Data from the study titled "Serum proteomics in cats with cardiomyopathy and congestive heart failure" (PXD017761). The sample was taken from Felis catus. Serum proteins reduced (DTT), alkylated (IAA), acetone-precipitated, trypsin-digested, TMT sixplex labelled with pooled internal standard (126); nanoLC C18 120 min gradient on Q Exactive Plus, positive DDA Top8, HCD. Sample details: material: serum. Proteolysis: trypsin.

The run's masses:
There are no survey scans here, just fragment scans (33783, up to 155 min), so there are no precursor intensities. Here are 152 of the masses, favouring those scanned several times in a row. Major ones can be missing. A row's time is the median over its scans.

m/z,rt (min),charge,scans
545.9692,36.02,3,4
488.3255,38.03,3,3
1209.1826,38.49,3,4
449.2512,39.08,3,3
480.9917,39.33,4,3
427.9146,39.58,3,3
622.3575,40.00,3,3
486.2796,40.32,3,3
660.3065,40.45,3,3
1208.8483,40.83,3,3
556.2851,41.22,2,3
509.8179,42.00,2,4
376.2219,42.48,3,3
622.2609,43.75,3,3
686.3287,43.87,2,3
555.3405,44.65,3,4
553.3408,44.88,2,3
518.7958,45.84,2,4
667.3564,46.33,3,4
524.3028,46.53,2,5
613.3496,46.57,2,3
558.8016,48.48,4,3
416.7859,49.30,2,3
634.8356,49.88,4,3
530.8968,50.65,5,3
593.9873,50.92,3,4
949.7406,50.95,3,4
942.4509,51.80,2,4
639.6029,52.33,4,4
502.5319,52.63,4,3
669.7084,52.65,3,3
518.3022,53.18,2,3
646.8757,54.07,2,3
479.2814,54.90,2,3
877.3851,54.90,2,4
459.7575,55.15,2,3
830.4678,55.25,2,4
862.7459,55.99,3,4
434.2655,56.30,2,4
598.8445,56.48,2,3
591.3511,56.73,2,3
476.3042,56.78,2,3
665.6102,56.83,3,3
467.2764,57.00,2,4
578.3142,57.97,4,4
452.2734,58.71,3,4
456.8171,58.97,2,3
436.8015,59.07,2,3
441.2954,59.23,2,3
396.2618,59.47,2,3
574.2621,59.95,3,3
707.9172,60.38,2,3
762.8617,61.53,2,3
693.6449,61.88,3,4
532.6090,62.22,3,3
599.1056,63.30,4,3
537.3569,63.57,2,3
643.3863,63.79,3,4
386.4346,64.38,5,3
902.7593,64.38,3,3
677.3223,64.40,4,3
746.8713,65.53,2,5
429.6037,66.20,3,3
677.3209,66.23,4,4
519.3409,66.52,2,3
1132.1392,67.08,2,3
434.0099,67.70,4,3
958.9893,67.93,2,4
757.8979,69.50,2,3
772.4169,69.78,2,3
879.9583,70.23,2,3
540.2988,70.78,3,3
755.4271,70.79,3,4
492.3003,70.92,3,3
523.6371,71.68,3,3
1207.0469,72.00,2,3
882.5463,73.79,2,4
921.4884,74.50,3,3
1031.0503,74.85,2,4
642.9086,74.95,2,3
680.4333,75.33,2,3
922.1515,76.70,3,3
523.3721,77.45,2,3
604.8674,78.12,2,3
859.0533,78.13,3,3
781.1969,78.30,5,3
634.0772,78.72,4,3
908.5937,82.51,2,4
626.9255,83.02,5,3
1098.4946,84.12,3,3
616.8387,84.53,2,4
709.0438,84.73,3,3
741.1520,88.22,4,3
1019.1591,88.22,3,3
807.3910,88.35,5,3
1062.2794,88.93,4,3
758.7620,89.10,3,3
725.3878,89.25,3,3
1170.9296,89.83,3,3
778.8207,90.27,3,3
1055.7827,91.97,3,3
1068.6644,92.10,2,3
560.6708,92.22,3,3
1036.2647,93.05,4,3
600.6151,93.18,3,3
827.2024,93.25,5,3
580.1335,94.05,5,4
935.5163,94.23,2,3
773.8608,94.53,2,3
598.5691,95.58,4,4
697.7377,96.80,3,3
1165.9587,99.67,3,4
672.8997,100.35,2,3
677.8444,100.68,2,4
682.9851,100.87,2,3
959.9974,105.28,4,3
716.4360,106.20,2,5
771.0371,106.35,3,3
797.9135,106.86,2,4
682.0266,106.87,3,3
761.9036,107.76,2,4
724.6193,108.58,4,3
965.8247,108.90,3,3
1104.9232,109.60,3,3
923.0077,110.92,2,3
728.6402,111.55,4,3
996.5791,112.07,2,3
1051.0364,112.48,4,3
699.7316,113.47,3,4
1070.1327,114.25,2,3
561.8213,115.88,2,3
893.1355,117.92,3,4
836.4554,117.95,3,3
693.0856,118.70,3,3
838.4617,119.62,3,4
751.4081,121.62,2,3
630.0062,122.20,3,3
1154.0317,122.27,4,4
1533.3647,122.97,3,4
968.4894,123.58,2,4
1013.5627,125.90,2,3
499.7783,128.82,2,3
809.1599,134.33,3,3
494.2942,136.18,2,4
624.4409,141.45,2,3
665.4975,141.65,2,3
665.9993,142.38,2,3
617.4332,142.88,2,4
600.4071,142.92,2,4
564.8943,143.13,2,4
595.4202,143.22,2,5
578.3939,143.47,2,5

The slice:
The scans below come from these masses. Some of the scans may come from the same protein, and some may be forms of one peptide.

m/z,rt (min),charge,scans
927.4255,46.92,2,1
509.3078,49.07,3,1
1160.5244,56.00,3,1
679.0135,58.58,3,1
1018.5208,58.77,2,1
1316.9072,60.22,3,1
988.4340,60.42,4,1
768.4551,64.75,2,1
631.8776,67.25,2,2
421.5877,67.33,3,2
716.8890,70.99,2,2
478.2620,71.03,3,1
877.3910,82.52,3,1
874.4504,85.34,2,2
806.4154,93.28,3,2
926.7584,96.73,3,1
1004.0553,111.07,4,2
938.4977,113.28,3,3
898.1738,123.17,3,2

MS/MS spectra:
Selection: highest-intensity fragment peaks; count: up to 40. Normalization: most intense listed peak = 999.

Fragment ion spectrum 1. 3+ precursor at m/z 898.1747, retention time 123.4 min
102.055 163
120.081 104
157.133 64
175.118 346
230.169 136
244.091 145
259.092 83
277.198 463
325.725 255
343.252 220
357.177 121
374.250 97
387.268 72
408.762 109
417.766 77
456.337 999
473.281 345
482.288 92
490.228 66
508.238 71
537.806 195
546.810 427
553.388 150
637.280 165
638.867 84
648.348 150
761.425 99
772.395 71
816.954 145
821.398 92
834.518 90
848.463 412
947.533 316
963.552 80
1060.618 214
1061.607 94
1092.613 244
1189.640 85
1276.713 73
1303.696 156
Suggested sequence: (tmt)-LLPPPSEELALNELVSLTC(cam)LVR
Assignment confidence: 99%
Protein: IgA constant region (A0A291NGR1)
Fragment annotation: 102.06 = imm E, 175.12 = y(1), 230.17 = intact tag, 244.09 = internal NE, 259.09 = internal EE, 343.25 = b(1), 357.18 = internal LNE, 387.27 = y(3), 456.34 = b(2), 508.24 = internal PPPSE, 553.39 = b(3), 637.28 = internal PPPSEE, 648.35 = y(5), 761.43 = y(6), 834.52 = b(6), 848.46 = y(7), 947.53 = y(8), 963.55 = b(7), 1060.62 = y(9), 1092.61 = b(8), 1189.64 = y(10), 1276.71 = b(10), 1303.70 = y(11)

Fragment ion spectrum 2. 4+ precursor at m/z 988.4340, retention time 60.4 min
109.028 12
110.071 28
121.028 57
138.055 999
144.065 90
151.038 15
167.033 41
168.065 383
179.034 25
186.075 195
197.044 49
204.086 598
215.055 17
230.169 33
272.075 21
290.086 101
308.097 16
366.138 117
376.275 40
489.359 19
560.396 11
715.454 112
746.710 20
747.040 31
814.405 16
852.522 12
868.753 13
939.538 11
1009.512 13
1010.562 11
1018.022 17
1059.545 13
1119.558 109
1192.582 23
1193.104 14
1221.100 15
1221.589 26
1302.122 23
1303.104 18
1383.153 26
Suggested sequence: (tmt)-GEN(HexNAc4Hex4Fuc1NeuGc1)FSC(cam)TASHPELK(tmt) selected as M+2
Assignment confidence: 90%
Protein: IgA constant region (A0A291NGR1)
Fragment annotation: 110.07 = imm H, 138.06 = oxonium HexNAc fragment, 144.07 = oxonium HexNAc fragment, 168.07 = oxonium HexNAc-2H2O, 186.08 = oxonium HexNAc-H2O, 204.09 = oxonium HexNAc, 230.17 = intact tag, 290.09 = oxonium NeuGc-H2O, 308.10 = oxonium NeuGc, 366.14 = oxonium HexHexNAc, 376.28 = y(1), 489.36 = y(2), 715.45 = y(4), 746.71 = Y1+++, 747.04 = Y1+++ M+1, 814.41 = Y2+++, 939.54 = y(6), 1018.02 = Y0++, 1119.56 = Y1++, 1192.58 = Y1+Fuc++, 1221.10 = Y2++, 1302.12 = Y3++, 1383.15 = Y4++

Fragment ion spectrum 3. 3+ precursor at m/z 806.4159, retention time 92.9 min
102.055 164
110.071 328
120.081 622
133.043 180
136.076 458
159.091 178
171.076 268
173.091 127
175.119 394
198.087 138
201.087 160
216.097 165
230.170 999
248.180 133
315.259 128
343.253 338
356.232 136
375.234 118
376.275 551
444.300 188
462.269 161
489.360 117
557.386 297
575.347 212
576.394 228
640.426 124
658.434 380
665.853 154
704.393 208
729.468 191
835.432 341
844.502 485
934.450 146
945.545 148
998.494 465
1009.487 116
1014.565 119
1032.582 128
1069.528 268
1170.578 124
Suggested sequence: (tmt)-LTLTADTSTNTAYMELSSLR
Assignment confidence: 99%
Protein: Ig-like domain-containing protein (A0ABI7X0T6)
Fragment annotation: 102.06 = imm E, 136.08 = imm Y, 173.09 = internal TA, 175.12 = y(1), 198.09 = internal TN-H2O, 216.10 = internal TN, 230.17 = intact tag, 315.26 = a(1), 343.25 = b(1), 375.23 = y(3), 444.30 = b(2), 462.27 = y(4), 557.39 = b(3), 575.35 = y(5), 640.43 = b(4)-H2O, 658.43 = b(4), 704.39 = y(6), 729.47 = b(5), 835.43 = y(7), 844.50 = b(6), 945.55 = b(7), 998.49 = y(8), 1014.57 = b(8)-H2O, 1032.58 = b(8), 1069.53 = y(9), 1170.58 = y(10)

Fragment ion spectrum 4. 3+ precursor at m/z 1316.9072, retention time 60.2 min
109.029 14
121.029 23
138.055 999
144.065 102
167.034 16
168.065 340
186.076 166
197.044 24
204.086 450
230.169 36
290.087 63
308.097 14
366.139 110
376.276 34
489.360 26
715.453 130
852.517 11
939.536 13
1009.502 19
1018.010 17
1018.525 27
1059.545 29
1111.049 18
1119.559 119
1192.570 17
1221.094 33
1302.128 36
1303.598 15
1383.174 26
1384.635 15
Suggested sequence: (tmt)-GEN(HexNAc4Hex4Fuc1NeuGc1)FSC(cam)TASHPELK(tmt)
Assignment confidence: 90%
Protein: IgA constant region (A0A291NGR1)
Fragment annotation: 138.06 = oxonium HexNAc fragment, 144.07 = oxonium HexNAc fragment, 168.07 = oxonium HexNAc-2H2O, 186.08 = oxonium HexNAc-H2O, 204.09 = oxonium HexNAc, 230.17 = intact tag, 290.09 = oxonium NeuGc-H2O, 308.10 = oxonium NeuGc, 366.14 = oxonium HexHexNAc, 376.28 = y(1), 489.36 = y(2), 715.45 = y(4), 852.52 = y(5), 939.54 = y(6), 1018.01 = Y0++, 1119.56 = Y1++, 1192.57 = Y1+Fuc++, 1221.09 = Y2++, 1302.13 = Y3++, 1383.17 = Y4++

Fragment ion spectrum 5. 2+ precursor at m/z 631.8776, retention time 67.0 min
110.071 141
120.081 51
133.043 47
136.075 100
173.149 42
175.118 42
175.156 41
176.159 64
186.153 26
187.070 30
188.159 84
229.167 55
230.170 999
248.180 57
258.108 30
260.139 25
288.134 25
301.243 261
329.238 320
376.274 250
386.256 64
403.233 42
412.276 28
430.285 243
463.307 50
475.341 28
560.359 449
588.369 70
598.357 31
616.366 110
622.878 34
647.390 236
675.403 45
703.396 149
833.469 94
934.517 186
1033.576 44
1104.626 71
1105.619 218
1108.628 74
Suggested sequence: (tmt)-VTWSPSK(tmt)
Assignment confidence: 99%
Protein: IgA constant region (A0A291NGR1)
Fragment annotation: 230.17 = intact tag, 260.14 = internal TW-CO, 288.13 = internal TW, 301.24 = a(1), 329.24 = b(1), 376.27 = y(1), 412.28 = b(2)-H2O, 430.29 = b(2), 463.31 = y(2), 560.36 = y(3), 588.37 = a(3), 598.36 = b(3)-H2O, 616.37 = b(3), 622.88 = p-H2O++, 647.39 = y(4), 675.40 = a(4), 703.40 = b(4), 833.47 = y(5), 934.52 = y(6)

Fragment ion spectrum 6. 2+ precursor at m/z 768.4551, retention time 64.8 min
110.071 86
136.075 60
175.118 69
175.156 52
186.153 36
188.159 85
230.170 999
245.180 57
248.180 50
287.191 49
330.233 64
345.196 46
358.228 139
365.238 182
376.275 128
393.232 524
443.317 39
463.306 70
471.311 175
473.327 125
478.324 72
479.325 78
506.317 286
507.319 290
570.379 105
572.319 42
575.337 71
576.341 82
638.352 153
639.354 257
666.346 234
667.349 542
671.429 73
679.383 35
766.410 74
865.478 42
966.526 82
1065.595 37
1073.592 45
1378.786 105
Suggested sequence: (tmt)-GALVTVSSESK(tmt)
Assignment confidence: 99%
Protein: IgA constant region (A0A291NGR1)
Fragment annotation: 230.17 = intact tag, 287.19 = b(1), 330.23 = a(2), 358.23 = b(2), 376.28 = y(1), 443.32 = a(3), 463.31 = y(2), 471.31 = b(3), 570.38 = b(4), 671.43 = b(5), 679.38 = y(4), 766.41 = y(5), 865.48 = y(6), 966.53 = y(7), 1065.60 = y(8), 1073.59 = b(9)

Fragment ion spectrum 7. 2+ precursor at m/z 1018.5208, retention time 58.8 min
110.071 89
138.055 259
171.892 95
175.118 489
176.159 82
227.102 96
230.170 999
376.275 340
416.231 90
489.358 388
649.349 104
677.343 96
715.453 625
Suggested sequence: (tmt)-GENFSC(cam)TASHPELK(tmt) selected as M+1
Assignment confidence: 90%
Protein: IgA constant region (A0A291NGR1)
Fragment annotation: 110.07 = imm H, 227.10 = internal PE, 230.17 = intact tag, 376.28 = y(1), 416.23 = b(2), 489.36 = y(2), 649.35 = a(4), 677.34 = b(4), 715.45 = y(4)

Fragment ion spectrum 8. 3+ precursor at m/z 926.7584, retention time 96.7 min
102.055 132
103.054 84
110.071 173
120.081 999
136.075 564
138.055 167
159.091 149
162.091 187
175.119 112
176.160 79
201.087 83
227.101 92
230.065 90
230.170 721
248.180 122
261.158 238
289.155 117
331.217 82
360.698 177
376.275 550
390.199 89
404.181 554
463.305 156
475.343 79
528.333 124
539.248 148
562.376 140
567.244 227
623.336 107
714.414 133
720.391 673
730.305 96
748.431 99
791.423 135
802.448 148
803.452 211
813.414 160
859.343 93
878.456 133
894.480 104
Suggested sequence: unknown

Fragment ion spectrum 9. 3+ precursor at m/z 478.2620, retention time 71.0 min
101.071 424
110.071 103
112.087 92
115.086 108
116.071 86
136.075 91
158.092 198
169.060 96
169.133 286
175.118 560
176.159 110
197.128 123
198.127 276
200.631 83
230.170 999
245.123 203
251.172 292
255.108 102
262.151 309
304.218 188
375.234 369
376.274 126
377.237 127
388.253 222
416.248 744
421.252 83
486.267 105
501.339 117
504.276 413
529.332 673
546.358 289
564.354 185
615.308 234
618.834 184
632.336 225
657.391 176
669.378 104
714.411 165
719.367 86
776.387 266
Suggested sequence: (tmt)-WLQGSQELSR
Assignment confidence: 99%
Protein: IgA constant region (A0A291NGR1)
Fragment annotation: 101.07 = imm Q, 112.09 = imm R-NH3, 158.09 = y(1)-NH3, 175.12 = y(1), 230.17 = intact tag, 245.12 = y(2)-NH3, 262.15 = y(2), 375.23 = y(3), 388.25 = a(1), 416.25 = b(1), 486.27 = y(4)-H2O, 501.34 = a(2), 504.28 = y(4), 529.33 = b(2), 615.31 = y(5)-NH3, 632.34 = y(5), 657.39 = b(3), 714.41 = b(4), 719.37 = y(6), 776.39 = y(7)

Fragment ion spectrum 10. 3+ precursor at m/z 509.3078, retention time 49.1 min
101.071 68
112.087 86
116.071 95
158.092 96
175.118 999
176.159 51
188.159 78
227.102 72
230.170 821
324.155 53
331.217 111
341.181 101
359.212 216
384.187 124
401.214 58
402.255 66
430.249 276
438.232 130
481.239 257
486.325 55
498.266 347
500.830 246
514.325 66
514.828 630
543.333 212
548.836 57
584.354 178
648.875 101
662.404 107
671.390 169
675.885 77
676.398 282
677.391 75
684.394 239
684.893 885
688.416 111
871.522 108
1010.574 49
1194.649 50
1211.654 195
Suggested sequence: (tmt)-EAIQK(tmt)PPER
Assignment confidence: 99%
Protein: IgA constant region (A0A291NGR1)
Fragment annotation: 101.07 = imm Q, 112.09 = imm R-NH3, 158.09 = y(1)-NH3, 175.12 = y(1), 227.10 = internal PE, 230.17 = intact tag, 324.16 = internal PPE, 331.22 = a(1), 359.21 = b(1), 384.19 = y(3)-NH3, 401.21 = y(3), 402.26 = a(2), 430.25 = b(2), 481.24 = y(4)-NH3, 486.33 = internal QK(tmt), 498.27 = y(4), 514.83 = b(5)++, 543.33 = b(3), 548.84 = y(7)++, 584.35 = y(8)++, 671.39 = b(4), 676.40 = b(8)++

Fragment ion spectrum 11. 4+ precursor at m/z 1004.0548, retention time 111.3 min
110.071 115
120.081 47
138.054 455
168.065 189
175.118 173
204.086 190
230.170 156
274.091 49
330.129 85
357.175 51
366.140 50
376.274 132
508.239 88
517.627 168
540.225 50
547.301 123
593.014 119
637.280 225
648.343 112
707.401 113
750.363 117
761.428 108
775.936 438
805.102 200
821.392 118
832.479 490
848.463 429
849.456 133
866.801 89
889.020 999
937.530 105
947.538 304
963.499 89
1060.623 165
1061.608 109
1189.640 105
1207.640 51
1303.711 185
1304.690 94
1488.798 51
Compared with scan 1, this peptide measures about 1320.69 Da heavier. Recurring here: that scan's y(1), y(5), y(6), y(7), y(8), y(9), y(10) and y(11).
Suggested sequence: (tmt)-VLENTFRPQVHLLPPPSEELALNELVSLTC(cam)LVR
Assignment confidence: 90%
Protein: IgA constant region (A0A291NGR1)
Fragment annotation: 110.07 = imm H, 120.08 = imm F, 175.12 = y(1), 230.17 = intact tag, 357.18 = internal LEN, 508.24 = internal PPPSE, 517.63 = b(11)+++, 540.23 = internal PPSEE, 547.30 = y(4), 593.01 = b(13)+++, 637.28 = internal PPPSEE, 648.34 = y(5), 707.40 = b(10)++, 761.43 = y(6), 775.94 = b(11)++, 805.10 = b(19)+++, 832.48 = b(12)++, 848.46 = y(7), 889.02 = b(13)++, 937.53 = b(14)++, 947.54 = y(8), 1060.62 = y(9), 1189.64 = y(10), 1303.71 = y(11)

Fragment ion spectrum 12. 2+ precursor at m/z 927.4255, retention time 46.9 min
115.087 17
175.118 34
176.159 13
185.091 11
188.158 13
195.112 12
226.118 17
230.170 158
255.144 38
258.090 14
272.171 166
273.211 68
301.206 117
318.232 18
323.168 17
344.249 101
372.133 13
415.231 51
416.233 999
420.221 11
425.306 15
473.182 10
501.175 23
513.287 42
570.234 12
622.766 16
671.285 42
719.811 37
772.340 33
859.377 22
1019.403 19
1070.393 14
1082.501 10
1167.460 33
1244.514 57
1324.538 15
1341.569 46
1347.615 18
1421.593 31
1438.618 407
Suggested sequence: (tmt)-ADPPPQC(cam)SPC(cam)NEPR
Assignment confidence: 99%
Protein: IgA constant region (A0A291NGR1)
Fragment annotation: 175.12 = y(1), 185.09 = internal SP, 195.11 = internal PP, 226.12 = internal PQ, 230.17 = intact tag, 255.14 = y(2)-NH3, 258.09 = internal PC(cam), 272.17 = y(2), 273.21 = a(1), 301.21 = b(1), 323.17 = internal PPQ, 372.13 = internal PC(cam)N, 416.23 = b(2), 420.22 = internal PPPQ, 473.18 = internal PQC(cam)S, 501.18 = internal PC(cam)NE, 513.29 = b(3), 570.23 = internal PPQC(cam)S, 622.77 = y(10)++, 671.29 = y(11)++, 719.81 = y(12)++, 772.34 = y(6), 859.38 = y(7), 1019.40 = y(8), 1082.50 = b(8), 1244.51 = y(10), 1324.54 = y(11)-NH3, 1341.57 = y(11), 1421.59 = y(12)-NH3, 1438.62 = y(12)

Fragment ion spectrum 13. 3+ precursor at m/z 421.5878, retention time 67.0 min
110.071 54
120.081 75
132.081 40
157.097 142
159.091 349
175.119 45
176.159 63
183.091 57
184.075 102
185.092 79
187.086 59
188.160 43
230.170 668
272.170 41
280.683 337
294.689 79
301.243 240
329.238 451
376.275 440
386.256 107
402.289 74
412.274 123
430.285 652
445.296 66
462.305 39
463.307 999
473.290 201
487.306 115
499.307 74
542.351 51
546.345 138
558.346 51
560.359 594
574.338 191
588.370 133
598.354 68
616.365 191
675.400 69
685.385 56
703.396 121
The same neutral mass as scan 5, in a different charge state and at about the same time. Shared peaks include scan 5's b(1), b(2), b(3), b(4), y(1), y(2) and y(3).
Suggested sequence: (tmt)-VTWSPSK(tmt)
Assignment confidence: 99%
Protein: IgA constant region (A0A291NGR1)
Fragment annotation: 157.10 = internal SP-CO, 159.09 = imm W, 185.09 = internal SP, 230.17 = intact tag, 272.17 = y(3)-NH3++, 280.68 = y(3)++, 301.24 = a(1), 329.24 = b(1), 376.28 = y(1), 402.29 = a(2), 412.27 = b(2)-H2O, 430.29 = b(2), 445.30 = y(2)-H2O, 463.31 = y(2), 542.35 = y(3)-H2O, 560.36 = y(3), 588.37 = a(3), 598.35 = b(3)-H2O, 616.37 = b(3), 675.40 = a(4), 685.39 = b(4)-H2O, 703.40 = b(4)

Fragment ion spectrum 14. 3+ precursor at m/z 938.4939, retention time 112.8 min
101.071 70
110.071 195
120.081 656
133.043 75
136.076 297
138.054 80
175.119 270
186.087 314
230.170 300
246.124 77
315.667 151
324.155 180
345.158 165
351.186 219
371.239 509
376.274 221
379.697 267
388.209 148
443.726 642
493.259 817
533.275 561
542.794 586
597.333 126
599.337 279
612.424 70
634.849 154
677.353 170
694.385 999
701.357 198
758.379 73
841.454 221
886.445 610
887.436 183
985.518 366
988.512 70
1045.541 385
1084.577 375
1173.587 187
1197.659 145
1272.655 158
Suggested sequence: (tmt)-TSDPAGQVVIAC(cam)LVQGFFPPEPVR
Assignment confidence: 99%
Protein: IgA constant region (A0A291NGR1)
Fragment annotation: 101.07 = imm Q, 120.08 = imm F, 133.04 = imm C(cam), 175.12 = y(1), 186.09 = internal GQ, 230.17 = intact tag, 324.16 = internal PPE, 345.16 = internal IAC(cam), 371.24 = y(3), 533.28 = b(3), 597.33 = y(5), 677.35 = y(6)-NH3, 694.39 = y(6), 701.36 = b(5), 758.38 = b(6), 841.45 = y(7), 886.45 = b(7), 985.52 = b(8), 988.51 = y(8), 1045.54 = y(9), 1084.58 = b(9), 1173.59 = y(10), 1197.66 = b(10), 1272.66 = y(11)

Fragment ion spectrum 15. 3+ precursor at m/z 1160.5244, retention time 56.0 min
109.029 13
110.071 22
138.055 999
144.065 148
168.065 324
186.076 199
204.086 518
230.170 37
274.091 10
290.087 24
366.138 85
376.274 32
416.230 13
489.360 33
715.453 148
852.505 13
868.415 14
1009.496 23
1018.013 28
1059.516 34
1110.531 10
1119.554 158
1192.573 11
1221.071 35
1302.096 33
Suggested sequence: (tmt)-GEN(HexNAc4Hex3Fuc1)FSC(cam)TASHPELK(tmt)
Assignment confidence: 90%
Protein: IgA constant region (A0A291NGR1)
Fragment annotation: 110.07 = imm H, 138.06 = oxonium HexNAc fragment, 144.07 = oxonium HexNAc fragment, 168.07 = oxonium HexNAc-2H2O, 186.08 = oxonium HexNAc-H2O, 204.09 = oxonium HexNAc, 230.17 = intact tag, 366.14 = oxonium HexHexNAc, 376.27 = y(1), 416.23 = b(2), 489.36 = y(2), 715.45 = y(4), 852.51 = y(5), 868.42 = Y3+++, 1018.01 = Y0++, 1119.55 = Y1++, 1192.57 = Y1+Fuc++

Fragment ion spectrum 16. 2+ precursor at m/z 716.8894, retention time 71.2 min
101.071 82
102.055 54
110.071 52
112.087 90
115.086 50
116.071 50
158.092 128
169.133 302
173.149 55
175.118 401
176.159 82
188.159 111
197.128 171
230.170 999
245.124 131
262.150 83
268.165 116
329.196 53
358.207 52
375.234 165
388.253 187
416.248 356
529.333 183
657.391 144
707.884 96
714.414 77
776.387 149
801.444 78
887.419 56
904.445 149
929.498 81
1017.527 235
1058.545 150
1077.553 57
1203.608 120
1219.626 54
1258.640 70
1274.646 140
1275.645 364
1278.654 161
The same neutral mass as scan 9, in a different charge state and at about the same time. The peaks in common include scan 9's b(1), b(2), b(3), b(4), y(1), y(2), y(3) and y(7).
Suggested sequence: (tmt)-WLQGSQELSR
Assignment confidence: 99%
Protein: IgA constant region (A0A291NGR1)
Fragment annotation: 101.07 = imm Q, 102.06 = imm E, 112.09 = imm R-NH3, 158.09 = y(1)-NH3, 175.12 = y(1), 230.17 = intact tag, 245.12 = y(2)-NH3, 262.15 = y(2), 358.21 = y(3)-NH3, 375.23 = y(3), 388.25 = a(1), 416.25 = b(1), 529.33 = b(2), 657.39 = b(3), 707.88 = p-H2O++, 714.41 = b(4), 776.39 = y(7), 801.44 = b(5), 887.42 = y(8)-NH3, 904.45 = y(8), 929.50 = b(6), 1017.53 = y(9), 1058.55 = b(7)

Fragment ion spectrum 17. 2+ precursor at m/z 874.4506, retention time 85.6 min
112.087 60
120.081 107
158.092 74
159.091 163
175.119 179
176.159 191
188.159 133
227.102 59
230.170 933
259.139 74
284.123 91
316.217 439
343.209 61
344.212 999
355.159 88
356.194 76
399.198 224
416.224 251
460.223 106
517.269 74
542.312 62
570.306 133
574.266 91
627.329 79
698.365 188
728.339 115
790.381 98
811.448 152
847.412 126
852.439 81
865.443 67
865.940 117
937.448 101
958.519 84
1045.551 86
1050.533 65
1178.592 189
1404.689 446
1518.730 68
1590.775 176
Suggested sequence: (tmt)-NPEGALFSWTPSGR
Assignment confidence: 99%
Protein: IgA constant region (A0A291NGR1)
Fragment annotation: 112.09 = imm R-NH3, 120.08 = imm F, 158.09 = y(1)-NH3, 159.09 = imm W, 175.12 = y(1), 227.10 = internal PE, 230.17 = intact tag, 284.12 = internal PEG, 316.22 = a(1), 344.21 = b(1), 355.16 = internal PEGA, 399.20 = y(4)-NH3, 416.22 = y(4), 460.22 = y(8)-H2O++, 517.27 = y(5), 542.31 = a(3), 570.31 = b(3), 627.33 = b(4), 698.37 = b(5), 790.38 = y(7), 811.45 = b(6), 865.44 = p-H2O++, 865.94 = p-NH3++, 937.45 = y(8), 958.52 = b(7), 1045.55 = b(8), 1050.53 = y(9), 1178.59 = y(11), 1404.69 = y(13)

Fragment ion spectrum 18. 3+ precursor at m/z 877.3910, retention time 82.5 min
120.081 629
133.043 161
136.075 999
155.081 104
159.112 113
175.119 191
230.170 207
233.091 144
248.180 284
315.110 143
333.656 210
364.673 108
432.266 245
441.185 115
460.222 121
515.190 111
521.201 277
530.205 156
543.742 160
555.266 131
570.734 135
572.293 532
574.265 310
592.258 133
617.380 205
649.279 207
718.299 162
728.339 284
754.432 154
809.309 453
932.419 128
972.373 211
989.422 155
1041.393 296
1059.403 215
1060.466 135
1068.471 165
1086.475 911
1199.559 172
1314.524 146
Suggested sequence: (tmt)-DSC(cam)GC(cam)YSVSSVLPGC(cam)AEPWNR
Assignment confidence: 99%
Protein: IgA constant region (A0A291NGR1)
Fragment annotation: 133.04 = imm C(cam), 136.08 = imm Y, 155.08 = internal PG, 175.12 = y(1), 230.17 = intact tag, 315.11 = internal PGC(cam), 515.19 = internal PGC(cam)AE, 543.74 = y(9)++, 555.27 = y(4)-NH3, 572.29 = y(4), 592.26 = b(3), 649.28 = b(4), 728.34 = y(13)-NH3++, 809.31 = b(5), 972.37 = b(6), 989.42 = y(8), 1041.39 = b(7)-H2O, 1059.40 = b(7), 1068.47 = y(9)-H2O, 1086.48 = y(9), 1199.56 = y(10), 1314.52 = b(10)-H2O

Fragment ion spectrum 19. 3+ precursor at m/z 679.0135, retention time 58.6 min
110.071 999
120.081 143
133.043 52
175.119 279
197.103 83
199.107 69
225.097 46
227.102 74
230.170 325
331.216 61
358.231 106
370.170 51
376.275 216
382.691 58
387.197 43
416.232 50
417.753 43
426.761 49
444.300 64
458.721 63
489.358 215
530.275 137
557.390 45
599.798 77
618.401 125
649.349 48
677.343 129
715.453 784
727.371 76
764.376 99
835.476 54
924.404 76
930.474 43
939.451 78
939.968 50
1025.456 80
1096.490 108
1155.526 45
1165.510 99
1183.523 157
Suggested sequence: (tmt)-GENFSC(cam)TASHPELK(tmt)
Assignment confidence: 99%
Protein: IgA constant region (A0A291NGR1)
Fragment annotation: 110.07 = imm H, 120.08 = imm F, 133.04 = imm C(cam), 197.10 = internal SH-CO, 199.11 = internal PE-CO, 225.10 = internal SH, 227.10 = internal PE, 230.17 = intact tag, 358.23 = y(4)++, 376.28 = y(1), 416.23 = b(2), 417.75 = y(5)-H2O++, 426.76 = y(5)++, 489.36 = y(2), 530.28 = b(3), 618.40 = y(3), 649.35 = a(4), 677.34 = b(4), 715.45 = y(4), 764.38 = b(5), 924.40 = b(6), 1025.46 = b(7), 1096.49 = b(8), 1155.53 = a(9), 1165.51 = b(9)-H2O, 1183.52 = b(9)

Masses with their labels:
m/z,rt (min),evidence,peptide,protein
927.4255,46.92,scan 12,(tmt)-ADPPPQC(cam)SPC(cam)NEPR,IgA constant region (A0A291NGR1)
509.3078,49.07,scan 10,(tmt)-EAIQK(tmt)PPER,IgA constant region (A0A291NGR1)
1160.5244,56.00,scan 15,(tmt)-GEN(HexNAc4Hex3Fuc1)FSC(cam)TASHPELK(tmt),IgA constant region (A0A291NGR1)
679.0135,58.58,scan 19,(tmt)-GENFSC(cam)TASHPELK(tmt),IgA constant region (A0A291NGR1)
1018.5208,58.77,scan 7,(tmt)-GENFSC(cam)TASHPELK(tmt) selected as M+1,IgA constant region (A0A291NGR1)
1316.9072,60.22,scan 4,(tmt)-GEN(HexNAc4Hex4Fuc1NeuGc1)FSC(cam)TASHPELK(tmt),IgA constant region (A0A291NGR1)
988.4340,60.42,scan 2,(tmt)-GEN(HexNAc4Hex4Fuc1NeuGc1)FSC(cam)TASHPELK(tmt) selected as M+2,IgA constant region (A0A291NGR1)
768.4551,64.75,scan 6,(tmt)-GALVTVSSESK(tmt),IgA constant region (A0A291NGR1)
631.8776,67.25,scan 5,(tmt)-VTWSPSK(tmt),IgA constant region (A0A291NGR1)
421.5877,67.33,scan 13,(tmt)-VTWSPSK(tmt),IgA constant region (A0A291NGR1)
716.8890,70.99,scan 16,(tmt)-WLQGSQELSR,IgA constant region (A0A291NGR1)
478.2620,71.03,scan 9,(tmt)-WLQGSQELSR,IgA constant region (A0A291NGR1)
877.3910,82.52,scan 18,(tmt)-DSC(cam)GC(cam)YSVSSVLPGC(cam)AEPWNR,IgA constant region (A0A291NGR1)
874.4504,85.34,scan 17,(tmt)-NPEGALFSWTPSGR,IgA constant region (A0A291NGR1)
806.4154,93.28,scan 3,(tmt)-LTLTADTSTNTAYMELSSLR,Ig-like domain-containing protein (A0ABI7X0T6)
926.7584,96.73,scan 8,unknown,-
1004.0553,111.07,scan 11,(tmt)-VLENTFRPQVHLLPPPSEELALNELVSLTC(cam)LVR,IgA constant region (A0A291NGR1)
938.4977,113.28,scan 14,(tmt)-TSDPAGQVVIAC(cam)LVQGFFPPEPVR,IgA constant region (A0A291NGR1)
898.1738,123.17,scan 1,(tmt)-LLPPPSEELALNELVSLTC(cam)LVR,IgA constant region (A0A291NGR1)

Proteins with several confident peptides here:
- Scans 1, 2, 4, 5, 6, 7, 9, 10, 11, 12, 13, 14, 15, 16, 17, 18 and 19: 11 peptides of IgA constant region (A0A291NGR1). These scans cover residues 28-38, 50-80, 138-151, 179-192, 194-237, 247-279 and 290-299 of its 379 residues.